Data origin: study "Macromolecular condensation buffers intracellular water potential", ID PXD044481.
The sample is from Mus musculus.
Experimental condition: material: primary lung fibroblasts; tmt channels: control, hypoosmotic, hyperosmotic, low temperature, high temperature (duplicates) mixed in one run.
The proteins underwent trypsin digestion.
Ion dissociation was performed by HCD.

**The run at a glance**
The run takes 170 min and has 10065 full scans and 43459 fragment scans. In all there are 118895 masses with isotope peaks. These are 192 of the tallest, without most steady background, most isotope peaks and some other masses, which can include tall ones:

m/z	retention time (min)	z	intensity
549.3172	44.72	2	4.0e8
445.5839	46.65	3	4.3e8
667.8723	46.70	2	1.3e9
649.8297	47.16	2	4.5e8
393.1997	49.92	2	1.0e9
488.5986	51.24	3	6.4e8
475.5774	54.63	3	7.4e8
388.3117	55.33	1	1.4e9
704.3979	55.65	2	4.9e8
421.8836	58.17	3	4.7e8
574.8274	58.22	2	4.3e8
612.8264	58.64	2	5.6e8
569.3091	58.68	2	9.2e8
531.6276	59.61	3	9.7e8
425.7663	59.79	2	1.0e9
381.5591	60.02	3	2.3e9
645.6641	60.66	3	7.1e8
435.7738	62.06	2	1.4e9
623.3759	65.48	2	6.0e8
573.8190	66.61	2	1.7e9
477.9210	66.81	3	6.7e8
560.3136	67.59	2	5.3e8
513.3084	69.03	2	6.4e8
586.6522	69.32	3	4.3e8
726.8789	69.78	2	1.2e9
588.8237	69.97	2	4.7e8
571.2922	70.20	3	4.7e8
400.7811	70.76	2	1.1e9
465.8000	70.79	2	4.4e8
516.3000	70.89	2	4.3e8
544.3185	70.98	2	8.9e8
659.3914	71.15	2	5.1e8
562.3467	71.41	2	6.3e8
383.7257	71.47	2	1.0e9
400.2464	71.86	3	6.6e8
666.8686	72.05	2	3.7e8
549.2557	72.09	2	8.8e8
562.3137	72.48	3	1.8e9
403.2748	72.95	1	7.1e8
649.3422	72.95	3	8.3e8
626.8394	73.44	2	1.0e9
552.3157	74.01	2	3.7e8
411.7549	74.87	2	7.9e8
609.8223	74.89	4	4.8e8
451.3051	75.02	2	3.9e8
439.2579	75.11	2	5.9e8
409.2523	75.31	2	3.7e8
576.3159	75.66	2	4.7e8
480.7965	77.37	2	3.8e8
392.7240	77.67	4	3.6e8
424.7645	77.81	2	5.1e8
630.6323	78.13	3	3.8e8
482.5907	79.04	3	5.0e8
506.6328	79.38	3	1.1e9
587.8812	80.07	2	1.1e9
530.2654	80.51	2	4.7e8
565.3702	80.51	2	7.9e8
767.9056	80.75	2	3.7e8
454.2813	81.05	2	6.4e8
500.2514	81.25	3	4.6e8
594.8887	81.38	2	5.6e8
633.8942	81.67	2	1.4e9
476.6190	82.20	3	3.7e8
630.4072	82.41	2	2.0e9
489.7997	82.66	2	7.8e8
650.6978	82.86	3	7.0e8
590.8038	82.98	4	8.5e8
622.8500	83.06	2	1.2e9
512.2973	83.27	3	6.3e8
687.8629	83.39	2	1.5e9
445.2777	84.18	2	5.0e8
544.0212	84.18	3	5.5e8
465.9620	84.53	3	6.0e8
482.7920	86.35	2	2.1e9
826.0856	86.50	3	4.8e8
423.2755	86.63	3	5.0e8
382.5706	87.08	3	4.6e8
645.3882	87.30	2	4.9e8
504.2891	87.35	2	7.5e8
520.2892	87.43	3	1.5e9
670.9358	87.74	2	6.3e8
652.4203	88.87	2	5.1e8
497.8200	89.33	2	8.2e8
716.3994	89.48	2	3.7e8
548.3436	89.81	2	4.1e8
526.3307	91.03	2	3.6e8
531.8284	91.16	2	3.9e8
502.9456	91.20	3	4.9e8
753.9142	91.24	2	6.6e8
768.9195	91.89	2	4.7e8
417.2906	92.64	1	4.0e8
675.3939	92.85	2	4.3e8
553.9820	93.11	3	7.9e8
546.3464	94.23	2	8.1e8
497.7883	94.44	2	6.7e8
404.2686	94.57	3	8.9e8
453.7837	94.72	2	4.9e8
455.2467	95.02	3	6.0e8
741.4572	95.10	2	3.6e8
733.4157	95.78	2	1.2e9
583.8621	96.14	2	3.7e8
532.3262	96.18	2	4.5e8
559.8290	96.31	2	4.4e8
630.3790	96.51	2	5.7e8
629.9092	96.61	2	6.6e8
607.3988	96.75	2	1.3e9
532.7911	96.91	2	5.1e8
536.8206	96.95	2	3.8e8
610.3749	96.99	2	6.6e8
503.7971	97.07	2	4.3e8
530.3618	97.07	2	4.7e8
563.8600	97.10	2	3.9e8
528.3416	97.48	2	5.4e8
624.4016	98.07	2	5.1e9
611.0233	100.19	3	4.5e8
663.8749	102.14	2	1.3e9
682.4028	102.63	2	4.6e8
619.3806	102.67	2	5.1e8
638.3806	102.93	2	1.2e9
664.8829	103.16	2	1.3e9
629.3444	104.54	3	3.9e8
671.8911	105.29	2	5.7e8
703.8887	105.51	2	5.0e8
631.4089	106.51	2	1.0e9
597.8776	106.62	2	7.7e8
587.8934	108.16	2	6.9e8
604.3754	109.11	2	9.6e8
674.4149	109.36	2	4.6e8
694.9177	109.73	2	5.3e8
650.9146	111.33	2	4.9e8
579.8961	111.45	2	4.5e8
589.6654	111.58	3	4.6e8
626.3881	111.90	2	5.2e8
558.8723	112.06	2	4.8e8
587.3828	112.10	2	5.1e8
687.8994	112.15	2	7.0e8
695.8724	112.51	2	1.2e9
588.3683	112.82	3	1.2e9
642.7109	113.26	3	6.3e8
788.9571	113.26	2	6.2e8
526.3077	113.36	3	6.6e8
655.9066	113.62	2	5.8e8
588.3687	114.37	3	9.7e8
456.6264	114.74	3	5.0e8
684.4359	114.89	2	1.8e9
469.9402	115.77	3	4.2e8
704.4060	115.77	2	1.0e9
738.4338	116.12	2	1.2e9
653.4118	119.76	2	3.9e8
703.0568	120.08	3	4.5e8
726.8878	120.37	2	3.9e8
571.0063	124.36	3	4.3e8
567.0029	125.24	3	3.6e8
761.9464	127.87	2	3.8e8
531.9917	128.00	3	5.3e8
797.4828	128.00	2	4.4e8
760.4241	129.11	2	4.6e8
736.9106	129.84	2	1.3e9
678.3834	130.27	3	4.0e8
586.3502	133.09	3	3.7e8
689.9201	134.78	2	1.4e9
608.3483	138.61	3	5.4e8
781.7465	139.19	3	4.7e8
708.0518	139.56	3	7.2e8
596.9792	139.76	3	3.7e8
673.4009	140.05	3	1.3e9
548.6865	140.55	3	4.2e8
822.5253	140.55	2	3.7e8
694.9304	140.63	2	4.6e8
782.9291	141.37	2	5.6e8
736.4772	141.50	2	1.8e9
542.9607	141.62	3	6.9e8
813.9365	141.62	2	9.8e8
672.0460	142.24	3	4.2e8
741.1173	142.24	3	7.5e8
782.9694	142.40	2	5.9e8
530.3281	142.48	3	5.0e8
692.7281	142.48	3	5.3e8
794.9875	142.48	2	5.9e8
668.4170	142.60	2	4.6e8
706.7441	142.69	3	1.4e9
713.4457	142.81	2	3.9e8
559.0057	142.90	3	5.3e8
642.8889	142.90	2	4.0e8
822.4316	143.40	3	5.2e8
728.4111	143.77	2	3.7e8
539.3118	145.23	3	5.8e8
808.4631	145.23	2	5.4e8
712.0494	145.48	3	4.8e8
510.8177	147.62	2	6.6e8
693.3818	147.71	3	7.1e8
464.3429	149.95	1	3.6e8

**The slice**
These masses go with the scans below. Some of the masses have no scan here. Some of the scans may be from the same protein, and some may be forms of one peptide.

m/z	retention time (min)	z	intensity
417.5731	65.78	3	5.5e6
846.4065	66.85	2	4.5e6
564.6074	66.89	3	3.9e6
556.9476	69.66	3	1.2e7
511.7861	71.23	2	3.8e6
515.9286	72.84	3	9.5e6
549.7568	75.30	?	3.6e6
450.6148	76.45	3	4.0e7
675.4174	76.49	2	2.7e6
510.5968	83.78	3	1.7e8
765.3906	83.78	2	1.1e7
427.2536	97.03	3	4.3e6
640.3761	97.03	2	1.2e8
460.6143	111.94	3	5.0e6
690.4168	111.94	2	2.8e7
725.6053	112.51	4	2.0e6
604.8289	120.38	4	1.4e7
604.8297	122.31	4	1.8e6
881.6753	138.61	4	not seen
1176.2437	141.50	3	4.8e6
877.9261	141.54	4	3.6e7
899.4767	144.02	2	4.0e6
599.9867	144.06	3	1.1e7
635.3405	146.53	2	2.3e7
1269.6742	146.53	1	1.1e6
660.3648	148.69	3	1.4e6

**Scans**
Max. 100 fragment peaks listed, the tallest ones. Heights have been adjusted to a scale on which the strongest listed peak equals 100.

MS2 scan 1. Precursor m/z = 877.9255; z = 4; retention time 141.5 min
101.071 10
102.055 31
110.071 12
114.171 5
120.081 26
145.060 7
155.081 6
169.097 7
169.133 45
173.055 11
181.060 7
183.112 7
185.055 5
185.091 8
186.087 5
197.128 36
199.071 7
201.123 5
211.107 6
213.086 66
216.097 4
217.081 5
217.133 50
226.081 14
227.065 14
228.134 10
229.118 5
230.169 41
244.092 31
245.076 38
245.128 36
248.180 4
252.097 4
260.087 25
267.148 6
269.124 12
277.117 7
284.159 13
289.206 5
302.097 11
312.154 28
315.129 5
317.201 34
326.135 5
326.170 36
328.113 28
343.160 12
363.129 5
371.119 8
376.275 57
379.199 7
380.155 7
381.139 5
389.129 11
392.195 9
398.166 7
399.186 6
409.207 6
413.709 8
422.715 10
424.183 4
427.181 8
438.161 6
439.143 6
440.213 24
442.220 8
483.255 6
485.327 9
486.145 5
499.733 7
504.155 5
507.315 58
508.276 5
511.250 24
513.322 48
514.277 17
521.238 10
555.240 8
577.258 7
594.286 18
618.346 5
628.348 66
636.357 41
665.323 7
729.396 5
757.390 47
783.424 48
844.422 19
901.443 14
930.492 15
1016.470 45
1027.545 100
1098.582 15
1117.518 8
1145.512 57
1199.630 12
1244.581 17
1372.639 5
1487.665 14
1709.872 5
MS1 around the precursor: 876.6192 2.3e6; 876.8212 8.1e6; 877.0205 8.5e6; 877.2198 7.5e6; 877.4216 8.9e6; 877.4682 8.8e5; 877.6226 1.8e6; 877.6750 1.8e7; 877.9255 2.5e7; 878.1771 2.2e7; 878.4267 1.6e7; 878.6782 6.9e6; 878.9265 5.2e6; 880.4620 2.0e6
Peaks accounted for: y(1) at 376.275 | y(2) at 507.315 | y(3) at 636.357 | y(4) at 783.424 | y(5) at 930.492 | y(6) at 1027.545 | y(6)++ at 514.277 | y(7) at 1098.582 | y(8) at 1199.630 | y(13) at 1709.872 | b(1) at 317.201 | b(3) at 513.322 | b(4) at 628.348 | b(5) at 757.390 | b(6) at 844.422 | b(7) at 901.443 | b(8) at 1016.470 | b(9) at 1145.512 | b(10) at 1244.581 | b(11) at 1372.639 | b(12) at 1487.665 | y(3)-H2O at 618.346 | a(1) at 289.206 | a(3) at 485.327 | a(5) at 729.396 | a(9) at 1117.518 | internal SG at 145.060 | internal AP at 169.097 | internal PV-CO at 169.133 | internal GD at 173.055 | internal DP-CO at 185.091 | internal NA at 186.087 | internal PV at 197.128 | internal ES-H2O at 199.071 | internal EV-CO at 201.123 | internal EV-H2O at 211.107 | internal DP at 213.086 | internal QD-CO at 216.097 | internal ES at 217.081 | internal PF-CO at 217.133 | internal DE-H2O at 227.065 | internal VQ at 228.134 | internal EV at 229.118 | internal QD at 244.092 | internal DE at 245.076 | internal PF at 245.128 | internal SGD at 260.087 | internal FE at 277.117 | internal GDE at 302.097 | internal PVD at 312.154 | internal ENA at 315.129 | internal PVE at 326.170 | internal DPD at 328.113 | internal VQD at 343.160 | internal DESG at 389.129 | internal PFF at 392.195 | internal PDVP at 409.207 | internal FFE at 424.183 | internal DPDV at 427.181 | internal VQDP at 440.213 | internal PDVPV at 508.276 | internal PVENA at 511.250 | internal PFFE at 521.238 | immonium Q at 101.071 | immonium E at 102.055 | immonium F at 120.081 | whole tag at 230.169
Proposed peptide: [TMT6plex]-SPVDESGDEVQDPDVPVENATAPFFEMK[TMT6plex] at M+1
Probability: 95%
Close rivals: [TMT6plex]-SPVDESGDEVQDPDVPVEN[Deamidated]ATAPFFEMK[TMT6plex] (prob. 5%)
The 1 Da shift has two readings: isotope or deamidation.
Protein: Palladin (Palld, Q9ET54)

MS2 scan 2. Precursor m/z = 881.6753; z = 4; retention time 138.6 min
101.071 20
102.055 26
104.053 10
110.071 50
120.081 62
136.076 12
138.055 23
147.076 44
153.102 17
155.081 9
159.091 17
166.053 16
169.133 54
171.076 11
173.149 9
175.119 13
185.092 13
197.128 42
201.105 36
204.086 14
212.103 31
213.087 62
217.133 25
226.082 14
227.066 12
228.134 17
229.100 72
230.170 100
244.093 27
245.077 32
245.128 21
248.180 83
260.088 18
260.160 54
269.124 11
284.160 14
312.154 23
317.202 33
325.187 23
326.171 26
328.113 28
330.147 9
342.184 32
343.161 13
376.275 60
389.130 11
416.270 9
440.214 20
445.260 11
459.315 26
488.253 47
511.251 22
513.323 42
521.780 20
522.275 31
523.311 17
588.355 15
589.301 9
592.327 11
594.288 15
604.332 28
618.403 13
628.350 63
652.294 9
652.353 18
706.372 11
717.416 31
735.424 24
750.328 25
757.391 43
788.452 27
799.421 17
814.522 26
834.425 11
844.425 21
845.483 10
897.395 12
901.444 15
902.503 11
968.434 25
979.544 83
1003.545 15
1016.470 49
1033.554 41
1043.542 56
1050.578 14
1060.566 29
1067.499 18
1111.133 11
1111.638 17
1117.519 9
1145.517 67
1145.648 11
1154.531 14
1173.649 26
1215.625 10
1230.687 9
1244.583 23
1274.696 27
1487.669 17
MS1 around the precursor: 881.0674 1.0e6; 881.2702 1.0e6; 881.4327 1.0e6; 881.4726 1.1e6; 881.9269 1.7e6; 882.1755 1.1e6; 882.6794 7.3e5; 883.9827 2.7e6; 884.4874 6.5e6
Peaks accounted for: y(1) at 376.275 | y(2) at 523.311 | y(3) at 652.353 | y(4) at 799.421 | y(6) at 1043.542 | y(6)++ at 522.275 | y(8) at 1215.625 | b(1) at 317.202 | b(3) at 513.323 | b(4) at 628.350 | b(5) at 757.391 | b(6) at 844.425 | b(7) at 901.444 | b(8) at 1016.470 | b(9) at 1145.517 | b(10) at 1244.583 | b(12) at 1487.669 | y(2)-CH4SO at 459.315 | y(3)-CH4SO at 588.355 | y(4)-CH4SO at 735.424 | y(6)-CH4SO at 979.544 | y(7)-CH4SO at 1050.578 | a(9) at 1117.519 | internal SGD at 260.088 | internal PVD at 312.154 | internal PVE at 326.171 | internal DPD at 328.113 | internal VQD at 343.161 | internal DESG at 389.130 | internal VQDP at 440.214 | internal PVENA at 511.251 | immonium Q at 101.071 | immonium E at 102.055 | immonium M at 104.053 | immonium F at 120.081 | whole tag at 230.170
Proposed peptide: [TMT6plex]-SPVDESGDEVQDPDVPVENATAPFFEM[Oxidation]K[TMT6plex]
Probability: 99%
Protein: Palladin (Palld, Q9ET54)

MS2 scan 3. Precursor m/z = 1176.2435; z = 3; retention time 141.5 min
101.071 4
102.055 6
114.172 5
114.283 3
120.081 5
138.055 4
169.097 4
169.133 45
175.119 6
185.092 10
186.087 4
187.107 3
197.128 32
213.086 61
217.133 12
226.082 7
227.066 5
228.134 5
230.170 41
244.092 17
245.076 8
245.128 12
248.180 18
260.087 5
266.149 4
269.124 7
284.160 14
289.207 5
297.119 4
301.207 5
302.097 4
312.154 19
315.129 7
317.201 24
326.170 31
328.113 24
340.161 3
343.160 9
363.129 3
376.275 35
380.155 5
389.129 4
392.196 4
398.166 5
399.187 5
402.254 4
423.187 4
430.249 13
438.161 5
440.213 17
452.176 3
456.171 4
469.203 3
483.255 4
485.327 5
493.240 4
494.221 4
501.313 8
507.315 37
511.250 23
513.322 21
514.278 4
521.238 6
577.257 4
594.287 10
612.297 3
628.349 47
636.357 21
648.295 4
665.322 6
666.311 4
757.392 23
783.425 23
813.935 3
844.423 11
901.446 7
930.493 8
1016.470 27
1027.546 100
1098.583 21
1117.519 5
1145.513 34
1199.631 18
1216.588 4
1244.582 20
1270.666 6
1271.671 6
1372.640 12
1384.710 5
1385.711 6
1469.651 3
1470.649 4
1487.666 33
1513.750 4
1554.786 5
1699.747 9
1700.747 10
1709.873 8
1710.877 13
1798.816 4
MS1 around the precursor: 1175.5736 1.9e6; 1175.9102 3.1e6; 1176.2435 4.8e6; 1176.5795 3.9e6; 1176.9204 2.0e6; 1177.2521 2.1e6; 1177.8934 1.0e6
Peaks accounted for: y(1) at 376.275 | y(2) at 507.315 | y(3) at 636.357 | y(4) at 783.425 | y(5) at 930.493 | y(6) at 1027.546 | y(6)++ at 514.278 | y(7) at 1098.583 | y(8) at 1199.631 | y(9) at 1270.666 | y(10) at 1384.710 | y(11) at 1513.750 | b(1) at 317.201 | b(3) at 513.322 | b(4) at 628.349 | b(5) at 757.392 | b(6) at 844.423 | b(7) at 901.446 | b(8) at 1016.470 | b(9) at 1145.513 | b(10) at 1244.582 | b(11) at 1372.640 | b(12) at 1487.666 | b(14) at 1699.747 | b(15) at 1798.816 | b(12)-H2O at 1469.651 | b(12)-NH3 at 1470.649 | a(1) at 289.207 | a(3) at 485.327 | a(9) at 1117.519 | a(10) at 1216.588 | internal AP at 169.097 | internal PV-CO at 169.133 | internal DP-CO at 185.092 | internal NA at 186.087 | internal PV at 197.128 | internal DP at 213.086 | internal PF-CO at 217.133 | internal DE-H2O at 227.066 | internal VQ at 228.134 | internal QD at 244.092 | internal DE at 245.076 | internal PF at 245.128 | internal SGD at 260.087 | internal ENA-H2O at 297.119 | internal GDE at 302.097 | internal PVD at 312.154 | internal ENA at 315.129 | internal DPD at 328.113 | internal VQD at 343.160 | internal DESG at 389.129 | internal PFF at 392.196 | internal VQDP at 440.213 | internal QDPD at 456.171 | internal PFFE at 521.238 | immonium Q at 101.071 | immonium E at 102.055 | immonium F at 120.081 | whole tag at 230.170 | y(9) isotope at 1271.671 | y(10) isotope at 1385.711 | b(14) isotope at 1700.747
Proposed peptide: [TMT6plex]-SPVDESGDEVQDPDVP[Oxidation]VENATAPFFEMK[TMT6plex] at M+3
Probability: 85%
Close rivals: [TMT6plex]-SPVDESGDEVQDP[Oxidation]DVPVENATAPFFEMK[TMT6plex] at M+3 (prob. 5%)
Same sequence; the site is what is uncertain.
Protein: Palladin (Palld, Q9ET54)

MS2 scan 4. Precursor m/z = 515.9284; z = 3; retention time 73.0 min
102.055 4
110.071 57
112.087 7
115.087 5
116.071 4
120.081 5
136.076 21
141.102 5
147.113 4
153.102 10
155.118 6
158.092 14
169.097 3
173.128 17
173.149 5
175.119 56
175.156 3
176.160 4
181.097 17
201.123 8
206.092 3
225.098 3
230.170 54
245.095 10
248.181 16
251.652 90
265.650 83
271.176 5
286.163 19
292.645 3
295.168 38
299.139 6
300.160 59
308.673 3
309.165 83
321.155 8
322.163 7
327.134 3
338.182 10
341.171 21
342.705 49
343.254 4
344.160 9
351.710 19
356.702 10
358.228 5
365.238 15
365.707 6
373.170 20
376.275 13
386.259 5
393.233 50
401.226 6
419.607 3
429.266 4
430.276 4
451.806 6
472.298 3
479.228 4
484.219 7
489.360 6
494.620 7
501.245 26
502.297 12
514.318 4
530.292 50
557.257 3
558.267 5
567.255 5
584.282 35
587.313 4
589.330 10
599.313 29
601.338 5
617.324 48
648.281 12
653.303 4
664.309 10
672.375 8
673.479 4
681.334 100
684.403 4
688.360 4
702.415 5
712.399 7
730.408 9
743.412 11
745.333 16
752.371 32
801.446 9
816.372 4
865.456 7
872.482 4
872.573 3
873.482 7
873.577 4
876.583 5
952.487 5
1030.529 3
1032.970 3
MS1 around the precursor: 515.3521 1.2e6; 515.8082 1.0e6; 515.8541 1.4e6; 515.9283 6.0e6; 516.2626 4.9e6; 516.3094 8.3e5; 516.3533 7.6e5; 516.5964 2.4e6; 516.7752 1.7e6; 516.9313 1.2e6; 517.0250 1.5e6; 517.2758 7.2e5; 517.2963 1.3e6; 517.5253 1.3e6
Peaks accounted for: y(1) at 175.119 | y(2) at 338.182 | y(3) at 501.245 | y(4) at 648.281 | y(5) at 745.333 | y(5)++ at 373.170 | y(6) at 816.372 | b(1) at 393.233 | b(2) at 530.292 | b(2)++ at 265.650 | b(3) at 617.324 | b(3)++ at 309.165 | b(4) at 730.408 | b(4)++ at 365.707 | b(5) at 801.446 | b(5)++ at 401.226 | y(1)-NH3 at 158.092 | y(2)-NH3 at 321.155 | y(3)-NH3 at 484.219 | y(4)-CH4SO at 584.282 | y(5)-CH4SO at 681.334 | y(5)-CH4SO++ at 341.171 | y(6)-CH4SO at 752.371 | y(7)-CH4SO at 865.456 | y(8)-CH4SO at 952.487 | b(3)-H2O at 599.313 | b(3)-H2O++ at 300.160 | b(4)-H2O at 712.399 | b(4)-H2O++ at 356.702 | a(1) at 365.238 | a(2) at 502.297 | a(3) at 589.330 | a(4) at 702.415 | internal AP-CO at 141.102 | internal AP at 169.097 | internal SL-CO at 173.128 | internal SL at 201.123 | internal HS at 225.098 | internal PM[Oxidation] at 245.095 | internal YY-CO at 299.139 | internal YY at 327.134 | immonium H at 110.071 | immonium R-NH3 at 112.087 | immonium Y at 136.076 | whole tag at 230.170
Proposed peptide: [TMT6plex]-YHSLAPM[Oxidation]YYR
Probability: 99%
Protein: Ras-related protein Rab-5A (Rab5a, Q9CQD1) (or a close relative)

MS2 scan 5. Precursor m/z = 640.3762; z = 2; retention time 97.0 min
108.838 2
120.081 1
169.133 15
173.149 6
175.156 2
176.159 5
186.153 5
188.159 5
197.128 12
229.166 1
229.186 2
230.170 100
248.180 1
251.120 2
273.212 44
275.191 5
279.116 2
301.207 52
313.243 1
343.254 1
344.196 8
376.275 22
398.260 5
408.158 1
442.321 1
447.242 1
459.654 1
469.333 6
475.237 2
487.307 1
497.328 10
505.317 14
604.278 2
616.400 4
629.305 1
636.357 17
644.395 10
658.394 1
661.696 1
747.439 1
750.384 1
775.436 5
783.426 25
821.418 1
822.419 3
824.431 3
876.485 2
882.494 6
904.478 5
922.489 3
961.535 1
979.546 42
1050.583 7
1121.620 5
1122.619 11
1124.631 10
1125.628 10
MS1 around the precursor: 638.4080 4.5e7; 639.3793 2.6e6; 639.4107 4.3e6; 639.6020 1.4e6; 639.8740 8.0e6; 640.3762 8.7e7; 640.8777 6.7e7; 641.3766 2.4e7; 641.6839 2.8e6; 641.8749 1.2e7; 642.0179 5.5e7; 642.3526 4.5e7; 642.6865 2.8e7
Peaks accounted for: y(1) at 376.275 | y(2) at 505.317 | y(3) at 636.357 | y(4) at 783.426 | y(5) at 882.494 | y(6) at 979.546 | b(1) at 301.207 | b(2) at 398.260 | b(3) at 497.328 | b(4) at 644.395 | b(5) at 775.436 | b(6) at 904.478 | y(2)-H2O at 487.307 | y(6)-H2O at 961.535 | a(1) at 273.212 | a(3) at 469.333 | a(4) at 616.400 | a(5) at 747.439 | a(6) at 876.485 | internal PV-CO at 169.133 | internal PV at 197.128 | internal FM-CO at 251.120 | internal FM at 279.116 | internal PVF at 344.196 | internal FME at 408.158 | internal PVFM at 475.237 | internal PVFME at 604.278 | immonium F at 120.081 | whole tag at 230.170
Proposed peptide: [TMT6plex]-APVFMEK[TMT6plex]
Probability: 99%
Protein: Palladin (Palld, Q9ET54)

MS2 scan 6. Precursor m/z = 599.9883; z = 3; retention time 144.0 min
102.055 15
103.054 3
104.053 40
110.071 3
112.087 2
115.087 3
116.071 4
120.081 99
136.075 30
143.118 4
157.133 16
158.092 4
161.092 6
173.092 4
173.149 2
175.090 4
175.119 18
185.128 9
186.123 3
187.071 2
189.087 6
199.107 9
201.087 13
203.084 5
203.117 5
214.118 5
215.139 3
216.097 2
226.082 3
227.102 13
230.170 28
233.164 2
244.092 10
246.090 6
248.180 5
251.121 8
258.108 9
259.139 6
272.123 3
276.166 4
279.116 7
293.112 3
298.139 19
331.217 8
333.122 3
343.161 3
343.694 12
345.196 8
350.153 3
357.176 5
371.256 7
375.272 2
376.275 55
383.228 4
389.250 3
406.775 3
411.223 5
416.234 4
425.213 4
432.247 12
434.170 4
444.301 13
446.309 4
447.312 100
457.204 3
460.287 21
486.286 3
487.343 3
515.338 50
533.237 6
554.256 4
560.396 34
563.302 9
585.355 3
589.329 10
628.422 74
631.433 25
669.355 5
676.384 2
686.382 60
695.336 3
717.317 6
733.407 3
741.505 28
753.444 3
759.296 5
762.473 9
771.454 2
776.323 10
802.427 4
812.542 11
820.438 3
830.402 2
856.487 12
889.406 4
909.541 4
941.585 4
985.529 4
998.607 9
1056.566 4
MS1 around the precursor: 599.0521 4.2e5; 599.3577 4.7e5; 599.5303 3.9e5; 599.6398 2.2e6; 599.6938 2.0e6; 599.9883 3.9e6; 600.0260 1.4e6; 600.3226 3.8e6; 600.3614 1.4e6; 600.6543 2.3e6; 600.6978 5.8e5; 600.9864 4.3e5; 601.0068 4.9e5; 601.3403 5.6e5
Peaks accounted for: y(1) at 376.275 | y(2) at 447.312 | y(3) at 560.396 | y(4) at 631.433 | y(5) at 762.473 | y(6) at 909.541 | b(2) at 189.087 | b(4) at 434.170 | b(5) at 533.237 | b(7) at 776.323 | b(8) at 889.406 | b(7)-NH3 at 759.296 | a(2) at 161.092 | internal SMN at 333.122 | internal VNE at 343.161 | internal FMA at 350.153 | internal NEI at 357.176 | internal NVNE at 457.204 | immonium E at 102.055 | immonium M at 104.053 | immonium F at 120.081 | whole tag at 230.170
Proposed peptide: TSMNVNEIFMAIAK[TMT6plex]
Probability: 99%
Protein: Ras-related protein Rab-5A (Rab5a, Q9CQD1)

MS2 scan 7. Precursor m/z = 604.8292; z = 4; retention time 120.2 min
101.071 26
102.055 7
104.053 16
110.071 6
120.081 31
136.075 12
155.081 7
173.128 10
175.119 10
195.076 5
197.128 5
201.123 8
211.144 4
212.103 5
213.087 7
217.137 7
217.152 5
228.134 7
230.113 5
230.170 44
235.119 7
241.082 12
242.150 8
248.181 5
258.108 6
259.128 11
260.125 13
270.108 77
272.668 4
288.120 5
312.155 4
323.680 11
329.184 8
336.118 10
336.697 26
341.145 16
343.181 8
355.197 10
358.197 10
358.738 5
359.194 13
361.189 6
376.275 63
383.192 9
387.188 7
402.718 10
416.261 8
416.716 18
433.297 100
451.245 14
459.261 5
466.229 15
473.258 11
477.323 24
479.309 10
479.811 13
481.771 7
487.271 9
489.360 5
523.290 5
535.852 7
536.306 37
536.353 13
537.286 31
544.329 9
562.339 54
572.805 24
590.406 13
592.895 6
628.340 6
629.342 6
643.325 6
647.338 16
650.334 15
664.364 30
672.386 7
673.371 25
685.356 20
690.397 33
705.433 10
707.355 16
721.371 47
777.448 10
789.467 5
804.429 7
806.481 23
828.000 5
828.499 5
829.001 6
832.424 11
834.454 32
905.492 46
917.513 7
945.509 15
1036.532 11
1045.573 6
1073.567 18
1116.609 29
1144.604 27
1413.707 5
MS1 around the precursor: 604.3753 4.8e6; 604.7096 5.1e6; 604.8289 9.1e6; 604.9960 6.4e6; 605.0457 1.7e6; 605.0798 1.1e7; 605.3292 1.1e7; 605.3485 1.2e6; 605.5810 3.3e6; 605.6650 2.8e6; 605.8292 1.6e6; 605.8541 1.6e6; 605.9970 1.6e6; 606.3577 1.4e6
Peaks accounted for: y(1) at 376.275 | y(2) at 433.297 | y(2)++ at 217.152 | y(3) at 562.339 | y(4) at 690.397 | y(5) at 789.467 | b(3) at 451.245 | b(5) at 685.356 | b(5)++ at 343.181 | b(6) at 832.424 | b(6)++ at 416.716 | b(7) at 945.509 | b(7)++ at 473.258 | b(8) at 1073.567 | b(8)++ at 537.286 | b(9) at 1144.604 | b(9)++ at 572.805 | b(12) at 1413.707 | b(12)++ at 707.355 | y(3)-H2O at 544.329 | y(3)-H2O++ at 272.668 | y(4)-H2O at 672.386 | y(4)-NH3 at 673.371 | y(4)-H2O++ at 336.697 | y(10)-NH3++ at 628.340 | a(6) at 804.429 | a(7) at 917.513 | a(8) at 1045.573 | a(9) at 1116.609 | internal PGD at 270.108 | internal TVQ at 329.184 | internal APGD at 341.145 | internal PGDL at 383.192 | internal GDLT at 387.188 | immonium Q at 101.071 | immonium E at 102.055 | immonium H at 110.071 | immonium F at 120.081 | whole tag at 230.170
Proposed peptide: FFRPHFLQAPGDLTVQEGK[TMT6plex]
Probability: 99%
Protein: Palladin (Palld, Q9ET54)

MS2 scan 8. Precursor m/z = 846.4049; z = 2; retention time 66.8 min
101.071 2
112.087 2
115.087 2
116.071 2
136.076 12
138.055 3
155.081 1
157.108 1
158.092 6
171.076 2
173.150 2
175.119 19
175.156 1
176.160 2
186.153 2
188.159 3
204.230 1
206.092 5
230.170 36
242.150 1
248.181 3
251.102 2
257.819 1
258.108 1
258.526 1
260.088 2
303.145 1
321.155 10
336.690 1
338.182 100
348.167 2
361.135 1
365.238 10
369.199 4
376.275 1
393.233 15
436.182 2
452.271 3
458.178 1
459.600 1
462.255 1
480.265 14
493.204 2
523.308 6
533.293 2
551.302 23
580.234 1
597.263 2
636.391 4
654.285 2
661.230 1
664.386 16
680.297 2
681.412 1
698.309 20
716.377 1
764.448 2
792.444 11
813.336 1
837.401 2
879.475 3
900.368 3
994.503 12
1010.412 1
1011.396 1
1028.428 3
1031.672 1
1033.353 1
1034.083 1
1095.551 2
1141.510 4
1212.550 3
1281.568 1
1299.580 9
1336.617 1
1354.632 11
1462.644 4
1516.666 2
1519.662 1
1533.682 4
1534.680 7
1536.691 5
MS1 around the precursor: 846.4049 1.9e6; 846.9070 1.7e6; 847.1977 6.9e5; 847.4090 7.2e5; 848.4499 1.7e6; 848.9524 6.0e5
Peaks accounted for: y(1) at 175.119 | y(2) at 338.182 | y(5) at 597.263 | y(6) at 698.309 | y(7) at 813.336 | y(8) at 900.368 | y(9) at 1028.428 | y(10) at 1141.510 | y(11) at 1212.550 | y(12) at 1299.580 | b(1) at 393.233 | b(2) at 480.265 | b(3) at 551.302 | b(4) at 664.386 | b(5) at 792.444 | b(6) at 879.475 | b(7) at 994.503 | b(8) at 1095.551 | b(11) at 1354.632 | y(1)-H2O at 157.108 | y(1)-NH3 at 158.092 | y(2)-NH3 at 321.155 | y(3)-NH3 at 436.182 | y(4)-NH3 at 493.204 | y(5)-NH3 at 580.234 | y(6)-H2O at 680.297 | y(9)-H2O at 1010.412 | y(9)-NH3 at 1011.396 | y(12)-H2O at 1281.568 | b(2)-H2O at 462.255 | b(3)-H2O at 533.293 | b(11)-H2O at 1336.617 | a(1) at 365.238 | a(2) at 452.271 | a(3) at 523.308 | a(4) at 636.391 | a(5) at 764.448 | p-H2O++ at 837.401 | internal IQ at 242.150 | internal SGD at 260.088 | internal DTSG at 361.135 | immonium Q at 101.071 | immonium R-NH3 at 112.087 | immonium Y at 136.076 | whole tag at 230.170
Proposed peptide: [TMT6plex]-YSAIQSDTSGDYR
Probability: 99%
Protein: Annexin A3 (Anxa3, O35639)

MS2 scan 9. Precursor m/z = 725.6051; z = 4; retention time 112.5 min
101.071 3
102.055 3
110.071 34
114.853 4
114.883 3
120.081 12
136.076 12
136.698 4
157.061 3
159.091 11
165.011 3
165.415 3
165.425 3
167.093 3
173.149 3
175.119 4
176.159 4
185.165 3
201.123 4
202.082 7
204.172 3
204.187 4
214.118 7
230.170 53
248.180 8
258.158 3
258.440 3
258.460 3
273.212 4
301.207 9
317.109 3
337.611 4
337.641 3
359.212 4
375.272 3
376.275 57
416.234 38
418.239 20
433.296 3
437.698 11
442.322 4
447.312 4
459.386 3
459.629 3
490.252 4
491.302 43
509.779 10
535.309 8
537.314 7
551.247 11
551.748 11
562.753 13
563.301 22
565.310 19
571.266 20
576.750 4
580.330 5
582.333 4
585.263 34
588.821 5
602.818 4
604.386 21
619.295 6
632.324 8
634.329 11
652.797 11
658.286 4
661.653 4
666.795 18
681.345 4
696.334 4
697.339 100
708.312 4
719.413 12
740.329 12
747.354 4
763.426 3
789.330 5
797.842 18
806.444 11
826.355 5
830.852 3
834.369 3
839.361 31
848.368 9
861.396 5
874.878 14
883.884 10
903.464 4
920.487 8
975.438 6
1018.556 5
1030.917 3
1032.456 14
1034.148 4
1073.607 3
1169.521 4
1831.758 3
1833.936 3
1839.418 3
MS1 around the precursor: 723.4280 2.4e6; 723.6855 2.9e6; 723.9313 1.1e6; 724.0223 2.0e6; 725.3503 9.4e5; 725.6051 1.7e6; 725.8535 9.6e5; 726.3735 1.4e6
Peaks accounted for: y(1) at 376.275 | y(2) at 491.302 | y(3) at 604.386 | y(4) at 719.413 | y(5) at 806.444 | y(6) at 920.487 | b(1) at 359.212 | b(2) at 490.252 | b(3) at 619.295 | b(4) at 747.354 | b(5) at 861.396 | b(6) at 975.438 | b(7) at 1032.456 | b(8) at 1169.521 | b(8)++ at 585.263 | b(9)++ at 666.795 | b(10)++ at 740.329 | b(11)++ at 797.842 | b(12)++ at 848.368 | b(13)++ at 883.884 | y(6)-NH3 at 903.464 | b(8)-NH3++ at 576.750 | b(9)-NH3++ at 658.286 | b(11)-NH3++ at 789.330 | b(12)-H2O++ at 839.361 | b(13)-H2O++ at 874.878 | internal NS at 202.082 | internal VN at 214.118 | internal NSD at 317.109 | immonium Q at 101.071 | immonium E at 102.055 | immonium H at 110.071 | immonium F at 120.081 | immonium Y at 136.076 | whole tag at 230.170
Proposed peptide: [TMT6plex]-EMEQNNGHYFDTAIVNSDLDK[TMT6plex] at M+1
Probability: 99%
Protein: Protein PALS1 (Pals1, Q9JLB2)

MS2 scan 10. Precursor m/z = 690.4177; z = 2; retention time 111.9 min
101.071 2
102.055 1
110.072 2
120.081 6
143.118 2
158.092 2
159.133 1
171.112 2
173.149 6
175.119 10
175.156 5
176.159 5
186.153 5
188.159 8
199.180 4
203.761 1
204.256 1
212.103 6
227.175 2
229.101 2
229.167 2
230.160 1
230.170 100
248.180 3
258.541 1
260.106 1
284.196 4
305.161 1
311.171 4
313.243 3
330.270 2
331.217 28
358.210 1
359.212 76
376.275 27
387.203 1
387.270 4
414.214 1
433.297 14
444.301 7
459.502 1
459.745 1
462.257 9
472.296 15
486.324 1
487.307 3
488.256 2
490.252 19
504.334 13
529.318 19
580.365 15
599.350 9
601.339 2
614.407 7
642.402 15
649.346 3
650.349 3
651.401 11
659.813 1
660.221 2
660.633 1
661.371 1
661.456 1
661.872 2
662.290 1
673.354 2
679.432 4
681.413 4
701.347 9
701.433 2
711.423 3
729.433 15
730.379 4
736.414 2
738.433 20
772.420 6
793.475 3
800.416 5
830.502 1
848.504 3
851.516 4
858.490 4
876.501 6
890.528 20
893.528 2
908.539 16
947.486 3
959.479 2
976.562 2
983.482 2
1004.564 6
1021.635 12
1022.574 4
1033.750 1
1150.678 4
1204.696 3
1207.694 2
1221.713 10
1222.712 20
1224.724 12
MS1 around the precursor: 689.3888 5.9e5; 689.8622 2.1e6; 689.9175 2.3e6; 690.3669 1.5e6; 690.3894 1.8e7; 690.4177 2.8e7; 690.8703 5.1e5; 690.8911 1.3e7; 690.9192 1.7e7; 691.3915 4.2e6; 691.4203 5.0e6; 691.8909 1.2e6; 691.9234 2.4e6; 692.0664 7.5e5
Peaks accounted for: y(1) at 376.275 | y(2) at 504.334 | y(3) at 651.401 | y(4) at 738.433 | y(5) at 851.516 | y(6) at 908.539 | b(1) at 359.212 | b(2) at 472.296 | b(3) at 529.318 | b(4) at 642.402 | b(5) at 729.433 | b(6) at 876.501 | b(7) at 1004.564 | y(2)-H2O at 486.324 | y(2)-NH3 at 487.307 | y(6)-H2O at 890.528 | b(5)-H2O at 711.423 | b(6)-H2O at 858.490 | a(1) at 331.217 | a(2) at 444.301 | a(4) at 614.407 | a(5) at 701.433 | a(6) at 848.504 | a(7) at 976.562 | p-H2O++ at 681.413 | internal LG-CO at 143.118 | internal LG at 171.112 | internal LGL at 284.196 | immonium Q at 101.071 | immonium E at 102.055 | immonium F at 120.081 | whole tag at 230.170
Proposed peptide: [TMT6plex]-ELGLSFQK[TMT6plex]
Probability: 99%
Protein: Protein PALS1 (Pals1, Q9JLB2)
Probably mixed in: [TMT6plex]-EMPNVFGK[TMT6plex] (2+), giving y(2) at 433.297 | b(2) at 490.252 | y(3) at 580.365 | y(4) at 679.432 | b(4) at 701.347 | y(5) at 793.475 | b(5) at 800.416 | b(6) at 947.486

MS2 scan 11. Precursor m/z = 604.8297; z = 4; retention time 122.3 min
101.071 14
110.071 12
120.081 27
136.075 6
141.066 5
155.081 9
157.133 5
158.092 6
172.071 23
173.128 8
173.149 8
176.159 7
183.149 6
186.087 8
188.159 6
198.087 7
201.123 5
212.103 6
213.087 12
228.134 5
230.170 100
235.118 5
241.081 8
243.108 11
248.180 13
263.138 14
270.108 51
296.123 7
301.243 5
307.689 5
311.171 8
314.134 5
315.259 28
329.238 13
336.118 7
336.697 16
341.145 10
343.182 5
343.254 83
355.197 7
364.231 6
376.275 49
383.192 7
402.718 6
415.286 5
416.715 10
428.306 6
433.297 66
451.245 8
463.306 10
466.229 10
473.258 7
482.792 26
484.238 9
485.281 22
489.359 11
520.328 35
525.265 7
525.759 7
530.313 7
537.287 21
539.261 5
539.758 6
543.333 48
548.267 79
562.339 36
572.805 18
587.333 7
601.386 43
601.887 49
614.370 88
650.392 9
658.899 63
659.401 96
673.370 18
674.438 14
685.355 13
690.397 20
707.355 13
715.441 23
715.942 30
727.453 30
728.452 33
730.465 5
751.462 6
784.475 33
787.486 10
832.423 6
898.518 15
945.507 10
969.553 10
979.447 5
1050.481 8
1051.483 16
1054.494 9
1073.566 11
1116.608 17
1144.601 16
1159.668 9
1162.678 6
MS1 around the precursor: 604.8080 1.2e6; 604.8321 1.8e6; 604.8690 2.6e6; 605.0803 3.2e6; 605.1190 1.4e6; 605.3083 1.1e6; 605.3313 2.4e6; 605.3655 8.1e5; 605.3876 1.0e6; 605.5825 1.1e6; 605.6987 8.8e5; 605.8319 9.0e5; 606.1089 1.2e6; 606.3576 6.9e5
Same precursor as scan 7, but 2 min later. The peaks in common include scan 7's b(8)++, b(9), b(9)++, b(12)++, y(1), y(2), y(3) and y(4).
Peaks accounted for: y(1) at 376.275 | y(2) at 433.297 | y(3) at 562.339 | y(4) at 690.397 | b(3) at 451.245 | b(5) at 685.355 | b(5)++ at 343.182 | b(6) at 832.423 | b(6)++ at 416.715 | b(7) at 945.507 | b(7)++ at 473.258 | b(8) at 1073.566 | b(8)++ at 537.287 | b(9) at 1144.601 | b(9)++ at 572.805 | b(12)++ at 707.355 | y(2)-H2O at 415.286 | y(4)-NH3 at 673.370 | y(4)-H2O++ at 336.697 | a(9) at 1116.608 | internal PGD at 270.108 | internal APGD at 341.145 | internal PGDL at 383.192 | internal PGDLT at 484.238 | immonium Q at 101.071 | immonium H at 110.071 | immonium F at 120.081 | whole tag at 230.170
Proposed peptide: FFRPHFLQAPGDLTVQEGK[TMT6plex]
Probability: 99%
Protein: Palladin (Palld, Q9ET54)

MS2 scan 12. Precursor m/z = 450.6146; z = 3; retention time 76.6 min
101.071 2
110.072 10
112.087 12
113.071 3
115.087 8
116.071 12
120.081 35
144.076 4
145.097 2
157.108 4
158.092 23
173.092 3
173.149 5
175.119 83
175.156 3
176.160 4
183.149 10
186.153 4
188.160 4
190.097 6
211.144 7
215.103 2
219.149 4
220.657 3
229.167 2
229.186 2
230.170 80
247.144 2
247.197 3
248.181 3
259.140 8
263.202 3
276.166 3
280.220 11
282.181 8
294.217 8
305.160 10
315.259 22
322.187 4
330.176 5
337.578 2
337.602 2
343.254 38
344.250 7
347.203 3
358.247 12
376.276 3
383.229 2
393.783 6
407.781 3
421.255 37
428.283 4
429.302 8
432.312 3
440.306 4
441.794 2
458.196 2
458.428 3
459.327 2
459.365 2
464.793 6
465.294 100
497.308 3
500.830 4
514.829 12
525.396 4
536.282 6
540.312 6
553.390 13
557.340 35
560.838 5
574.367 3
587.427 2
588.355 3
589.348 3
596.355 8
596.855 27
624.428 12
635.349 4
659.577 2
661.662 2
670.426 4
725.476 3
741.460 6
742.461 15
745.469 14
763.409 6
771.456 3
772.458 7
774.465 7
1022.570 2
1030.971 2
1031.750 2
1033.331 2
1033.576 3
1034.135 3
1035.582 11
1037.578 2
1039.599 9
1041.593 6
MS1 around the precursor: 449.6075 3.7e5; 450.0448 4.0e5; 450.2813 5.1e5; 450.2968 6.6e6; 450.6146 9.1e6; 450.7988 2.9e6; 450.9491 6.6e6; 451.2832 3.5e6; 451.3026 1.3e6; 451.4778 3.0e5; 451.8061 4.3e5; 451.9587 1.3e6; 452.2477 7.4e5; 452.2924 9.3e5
Peaks accounted for: y(1) at 175.119 | y(2) at 322.187 | y(3) at 421.255 | y(4) at 536.282 | y(5) at 635.349 | y(6) at 763.409 | b(1) at 587.427 | b(1)++ at 294.217 | b(2)++ at 358.247 | b(3)++ at 407.781 | b(4)++ at 465.294 | b(5)++ at 514.829 | y(1)-H2O at 157.108 | y(1)-NH3 at 158.092 | y(2)-NH3 at 305.160 | immonium Q at 101.071 | immonium R-NH3 at 112.087 | immonium F at 120.081 | whole tag at 230.170
Proposed peptide: [TMT6plex]-K[TMT6plex]QVDVFR
Probability: 99%
Protein: Proteasome activator complex subunit 2 (Psme2, P97372)

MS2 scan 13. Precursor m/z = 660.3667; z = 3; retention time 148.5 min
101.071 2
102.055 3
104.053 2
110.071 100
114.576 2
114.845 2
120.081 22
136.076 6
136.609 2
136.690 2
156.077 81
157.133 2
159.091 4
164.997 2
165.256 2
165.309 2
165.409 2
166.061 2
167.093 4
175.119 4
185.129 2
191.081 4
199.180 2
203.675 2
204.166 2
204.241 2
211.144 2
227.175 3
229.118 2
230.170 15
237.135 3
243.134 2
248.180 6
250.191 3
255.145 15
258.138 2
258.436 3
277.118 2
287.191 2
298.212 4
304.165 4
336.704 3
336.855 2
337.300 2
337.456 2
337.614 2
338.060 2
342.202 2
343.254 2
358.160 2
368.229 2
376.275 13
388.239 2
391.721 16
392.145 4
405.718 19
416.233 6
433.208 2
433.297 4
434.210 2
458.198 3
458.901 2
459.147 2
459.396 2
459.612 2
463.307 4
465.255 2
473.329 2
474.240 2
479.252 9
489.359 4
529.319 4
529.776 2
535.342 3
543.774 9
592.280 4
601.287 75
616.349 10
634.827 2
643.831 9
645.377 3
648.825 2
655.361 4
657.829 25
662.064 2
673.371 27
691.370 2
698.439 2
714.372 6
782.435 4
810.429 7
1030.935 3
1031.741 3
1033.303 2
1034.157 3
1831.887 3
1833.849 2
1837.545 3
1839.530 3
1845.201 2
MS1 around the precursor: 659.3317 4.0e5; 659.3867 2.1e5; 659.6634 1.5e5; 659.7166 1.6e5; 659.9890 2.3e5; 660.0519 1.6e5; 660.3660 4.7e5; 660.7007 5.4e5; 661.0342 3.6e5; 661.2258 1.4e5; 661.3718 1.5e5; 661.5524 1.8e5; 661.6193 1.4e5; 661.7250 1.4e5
Peaks accounted for: y(1) at 156.077 | y(2) at 255.145 | y(3) at 368.229 | y(14)++ at 782.435 | b(1) at 287.191 | b(2) at 416.233 | b(3) at 529.319 | b(4) at 616.349 | b(5) at 673.371 | b(6) at 810.429 | b(6)++ at 405.718 | b(7)++ at 479.252 | b(8)++ at 543.774 | b(9)++ at 601.287 | b(10)++ at 657.829 | b(11)++ at 714.372 | y(2)-H2O at 237.135 | b(5)-H2O at 655.361 | b(9)-H2O++ at 592.280 | b(10)-H2O++ at 648.825 | a(2) at 388.239 | a(5) at 645.377 | internal LA-CO at 157.133 | internal LA at 185.129 | internal LL-CO at 199.180 | internal LL at 227.175 | internal DL at 229.118 | internal EL at 243.134 | internal FE at 277.118 | internal LLA at 298.212 | internal DLL at 342.202 | internal EDL at 358.160 | internal FED at 392.145 | immonium E at 102.055 | immonium H at 110.071 | immonium F at 120.081 | whole tag at 230.170
Proposed peptide: [TMT6plex]-GELSGHFEDLLLAIVH
Probability: 99%
Protein: Annexin A3 (Anxa3, O35639)

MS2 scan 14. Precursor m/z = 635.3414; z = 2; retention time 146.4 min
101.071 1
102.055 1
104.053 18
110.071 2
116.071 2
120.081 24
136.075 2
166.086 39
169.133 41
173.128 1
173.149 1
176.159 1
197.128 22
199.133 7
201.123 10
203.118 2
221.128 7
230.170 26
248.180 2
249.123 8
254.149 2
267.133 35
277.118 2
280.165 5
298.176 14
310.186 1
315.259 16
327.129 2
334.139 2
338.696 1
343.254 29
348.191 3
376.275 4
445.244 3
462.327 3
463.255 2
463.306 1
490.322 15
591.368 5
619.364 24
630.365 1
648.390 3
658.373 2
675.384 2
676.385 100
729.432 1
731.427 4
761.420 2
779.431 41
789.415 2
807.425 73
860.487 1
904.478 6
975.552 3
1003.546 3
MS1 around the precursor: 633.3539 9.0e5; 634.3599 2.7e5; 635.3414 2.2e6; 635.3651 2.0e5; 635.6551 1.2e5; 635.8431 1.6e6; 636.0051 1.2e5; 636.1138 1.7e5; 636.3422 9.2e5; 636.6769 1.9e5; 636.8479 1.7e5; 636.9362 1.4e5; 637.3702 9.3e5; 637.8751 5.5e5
Peaks accounted for: y(1) at 166.086 | y(2) at 267.133 | y(4) at 463.255 | b(1) at 343.254 | b(2) at 490.322 | b(3) at 619.364 | b(4) at 676.385 | b(5) at 807.425 | b(6) at 904.478 | b(7) at 1003.546 | y(2)-H2O at 249.123 | y(3)-H2O at 348.191 | y(4)-H2O at 445.244 | b(4)-H2O at 658.373 | b(5)-H2O at 789.415 | a(1) at 315.259 | a(2) at 462.327 | a(3) at 591.368 | a(4) at 648.390 | a(5) at 779.431 | a(7) at 975.552 | internal PV-CO at 169.133 | internal VT-CO at 173.128 | internal PV at 197.128 | internal VT at 201.123 | internal FE at 277.118 | internal PVT-H2O at 280.165 | internal PVT at 298.176 | internal FEG at 334.139 | immonium E at 102.055 | immonium M at 104.053 | immonium F at 120.081 | whole tag at 230.170
Proposed peptide: [TMT6plex]-IFEGMPVTF
Probability: 99%
Protein: Palladin (Palld, Q9ET54)

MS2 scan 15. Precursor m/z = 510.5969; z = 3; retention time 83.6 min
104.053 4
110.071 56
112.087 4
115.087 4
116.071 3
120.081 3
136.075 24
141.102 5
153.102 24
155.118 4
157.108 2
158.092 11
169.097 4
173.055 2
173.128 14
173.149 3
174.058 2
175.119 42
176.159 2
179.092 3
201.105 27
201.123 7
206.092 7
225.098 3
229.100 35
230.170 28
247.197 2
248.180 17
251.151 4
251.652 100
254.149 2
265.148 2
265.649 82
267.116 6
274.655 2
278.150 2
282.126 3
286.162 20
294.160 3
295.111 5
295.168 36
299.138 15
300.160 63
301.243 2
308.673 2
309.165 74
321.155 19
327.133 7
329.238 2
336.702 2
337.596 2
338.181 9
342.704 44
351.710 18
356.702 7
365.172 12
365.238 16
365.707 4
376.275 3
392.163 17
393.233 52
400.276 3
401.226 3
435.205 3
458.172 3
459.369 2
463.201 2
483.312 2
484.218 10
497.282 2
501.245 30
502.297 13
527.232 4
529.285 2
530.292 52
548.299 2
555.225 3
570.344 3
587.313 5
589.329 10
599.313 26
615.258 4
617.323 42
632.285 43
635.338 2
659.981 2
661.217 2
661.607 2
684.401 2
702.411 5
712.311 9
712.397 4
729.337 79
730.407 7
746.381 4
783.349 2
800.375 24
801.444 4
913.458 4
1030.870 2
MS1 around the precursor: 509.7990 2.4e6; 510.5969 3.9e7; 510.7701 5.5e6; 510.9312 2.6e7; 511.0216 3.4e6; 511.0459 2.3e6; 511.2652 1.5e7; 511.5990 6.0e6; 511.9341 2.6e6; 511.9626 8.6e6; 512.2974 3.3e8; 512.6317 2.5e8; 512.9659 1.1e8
Against scan 4, the neutral mass is about 15.99 Da lighter. Shared peaks include that scan's b(3)++, b(4), b(4)++, b(5), b(5)++, y(1), y(2) and y(3). Moved by the same mass, divided by the ion's charge: scan 4's y(4) to 632.285, y(5) to 729.337, y(5)++ to 365.172, y(6) to 800.375.
Peaks accounted for: y(1) at 175.119 | y(2) at 338.181 | y(3) at 501.245 | y(4) at 632.285 | y(5) at 729.337 | y(5)++ at 365.172 | y(6) at 800.375 | y(7) at 913.458 | b(1) at 393.233 | b(2) at 530.292 | b(2)++ at 265.649 | b(3) at 617.323 | b(3)++ at 309.165 | b(4) at 730.407 | b(4)++ at 365.707 | b(5) at 801.444 | b(5)++ at 401.226 | y(1)-H2O at 157.108 | y(1)-NH3 at 158.092 | y(2)-NH3 at 321.155 | y(3)-NH3 at 484.218 | y(4)-NH3 at 615.258 | y(5)-NH3 at 712.311 | y(6)-NH3 at 783.349 | b(3)-H2O at 599.313 | b(3)-H2O++ at 300.160 | b(4)-H2O at 712.397 | b(4)-H2O++ at 356.702 | a(1) at 365.238 | a(2) at 502.297 | a(3) at 589.329 | a(4) at 702.411 | internal AP-CO at 141.102 | internal AP at 169.097 | internal SL-CO at 173.128 | internal PM-CO at 201.105 | internal SL at 201.123 | internal HS at 225.098 | internal PM at 229.100 | internal MY-CO at 267.116 | internal MY at 295.111 | internal YY-CO at 299.138 | internal YY at 327.133 | internal PMY at 392.163 | internal MYY at 458.172 | internal APMY at 463.201 | internal PMYY at 555.225 | immonium M at 104.053 | immonium H at 110.071 | immonium R-NH3 at 112.087 | immonium Y at 136.075 | whole tag at 230.170
Proposed peptide: [TMT6plex]-YHSLAPMYYR
Probability: 99%
Protein: Ras-related protein Rab-5A (Rab5a, Q9CQD1) (or a close relative)

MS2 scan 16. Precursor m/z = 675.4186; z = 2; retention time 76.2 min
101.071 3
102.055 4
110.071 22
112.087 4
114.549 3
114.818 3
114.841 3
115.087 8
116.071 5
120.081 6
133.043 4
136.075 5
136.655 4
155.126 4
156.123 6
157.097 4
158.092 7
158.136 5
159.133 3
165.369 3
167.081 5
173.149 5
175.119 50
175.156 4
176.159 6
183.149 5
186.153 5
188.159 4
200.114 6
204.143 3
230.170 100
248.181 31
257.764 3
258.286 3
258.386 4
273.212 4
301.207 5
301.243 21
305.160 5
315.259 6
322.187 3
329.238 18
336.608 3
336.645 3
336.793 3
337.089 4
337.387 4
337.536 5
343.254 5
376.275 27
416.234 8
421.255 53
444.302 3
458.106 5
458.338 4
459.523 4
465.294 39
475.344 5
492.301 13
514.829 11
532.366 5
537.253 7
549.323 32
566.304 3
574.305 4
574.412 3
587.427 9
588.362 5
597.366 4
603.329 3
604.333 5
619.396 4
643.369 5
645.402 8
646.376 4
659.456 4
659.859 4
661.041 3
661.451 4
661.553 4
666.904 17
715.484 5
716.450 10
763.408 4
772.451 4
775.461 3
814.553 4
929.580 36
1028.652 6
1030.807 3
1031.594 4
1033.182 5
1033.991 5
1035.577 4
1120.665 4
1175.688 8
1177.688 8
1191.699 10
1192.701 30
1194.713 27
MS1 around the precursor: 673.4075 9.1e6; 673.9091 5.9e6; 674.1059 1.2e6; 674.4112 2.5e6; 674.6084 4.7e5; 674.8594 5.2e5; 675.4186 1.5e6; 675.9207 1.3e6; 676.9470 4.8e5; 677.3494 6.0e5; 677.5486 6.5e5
Same neutral mass as scan 12, at another charge and at about the same time. Recurring here: that scan's b(1), b(4)++, b(5)++, y(1), y(2), y(3) and y(6).
Peaks accounted for: y(1) at 175.119 | y(2) at 322.187 | y(3) at 421.255 | y(6) at 763.408 | b(1) at 587.427 | b(2) at 715.484 | b(3) at 814.553 | b(4) at 929.580 | b(4)++ at 465.294 | b(5) at 1028.652 | b(5)++ at 514.829 | b(6)++ at 588.362 | y(1)-NH3 at 158.092 | y(2)-NH3 at 305.160 | p-NH3++ at 666.904 | immonium Q at 101.071 | immonium R-NH3 at 112.087 | immonium F at 120.081 | whole tag at 230.170
Proposed peptide: [TMT6plex]-K[TMT6plex]QVDVFR
Probability: 90%
Protein: Proteasome activator complex subunit 2 (Psme2, P97372)

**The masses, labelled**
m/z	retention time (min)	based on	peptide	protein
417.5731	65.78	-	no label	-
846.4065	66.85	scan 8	[TMT6plex]-YSAIQSDTSGDYR	Anxa3
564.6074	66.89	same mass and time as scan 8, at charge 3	[TMT6plex]-YSAIQSDTSGDYR	Anxa3
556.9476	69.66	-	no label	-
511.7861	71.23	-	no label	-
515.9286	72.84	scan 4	[TMT6plex]-YHSLAPM[Oxidation]YYR	Rab5a (or a close relative)
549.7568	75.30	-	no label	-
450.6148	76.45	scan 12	[TMT6plex]-K[TMT6plex]QVDVFR	Psme2
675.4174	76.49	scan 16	[TMT6plex]-K[TMT6plex]QVDVFR	Psme2
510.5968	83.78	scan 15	[TMT6plex]-YHSLAPMYYR	Rab5a (or a close relative)
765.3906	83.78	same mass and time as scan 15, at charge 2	[TMT6plex]-YHSLAPMYYR	Rab5a (or a close relative)
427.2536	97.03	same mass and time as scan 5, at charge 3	[TMT6plex]-APVFMEK[TMT6plex]	Palld
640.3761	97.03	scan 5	[TMT6plex]-APVFMEK[TMT6plex]	Palld
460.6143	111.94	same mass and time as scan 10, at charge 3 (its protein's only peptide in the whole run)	[TMT6plex]-ELGLSFQK[TMT6plex]	Pals1 (rests on one peptide)
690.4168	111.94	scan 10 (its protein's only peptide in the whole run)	[TMT6plex]-ELGLSFQK[TMT6plex]	Pals1 (rests on one peptide)
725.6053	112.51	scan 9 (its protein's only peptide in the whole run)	[TMT6plex]-EMEQNNGHYFDTAIVNSDLDK[TMT6plex] at M+1	Pals1 (rests on one peptide)
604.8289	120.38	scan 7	FFRPHFLQAPGDLTVQEGK[TMT6plex]	Palld
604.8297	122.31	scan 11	FFRPHFLQAPGDLTVQEGK[TMT6plex]	Palld
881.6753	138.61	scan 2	[TMT6plex]-SPVDESGDEVQDPDVPVENATAPFFEM[Oxidation]K[TMT6plex]	Palld
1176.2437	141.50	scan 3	[TMT6plex]-SPVDESGDEVQDPDVP[Oxidation]VENATAPFFEMK[TMT6plex] at M+3 (site uncertain)	Palld
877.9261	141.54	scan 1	[TMT6plex]-SPVDESGDEVQDPDVPVENATAPFFEMK[TMT6plex] at M+1	Palld
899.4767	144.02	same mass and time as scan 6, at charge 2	TSMNVNEIFMAIAK[TMT6plex]	Rab5a
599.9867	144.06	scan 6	TSMNVNEIFMAIAK[TMT6plex]	Rab5a
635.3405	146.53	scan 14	[TMT6plex]-IFEGMPVTF	Palld
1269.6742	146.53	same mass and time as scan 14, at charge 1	[TMT6plex]-IFEGMPVTF	Palld
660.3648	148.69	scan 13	[TMT6plex]-GELSGHFEDLLLAIVH	Anxa3

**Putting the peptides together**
- Scans 1, 2, 3, 5, 7, 11 and 14: 4 peptides of Palladin (Palld, Q9ET54). These scans cover residues 1004-1031, 1037-1045, 1157-1175 and 1258-1264 of its 1408 residues.
- Scans 4, 6 and 15: 2 peptides of Ras-related protein Rab-5A (Rab5a, Q9CQD1). These scans cover residues 82-91 and 166-179 of its 215 residues. 1 of the peptides could also come from a close relative.
- Scans 8 and 13: 2 peptides of Annexin A3 (Anxa3, O35639). These scans cover residues 230-245 and 300-312 of its 323 residues.
- Scans 9 and 10: 2 peptides of Protein PALS1 (Pals1, Q9JLB2). These scans cover residues 368-375 and 630-650 of its 675 residues.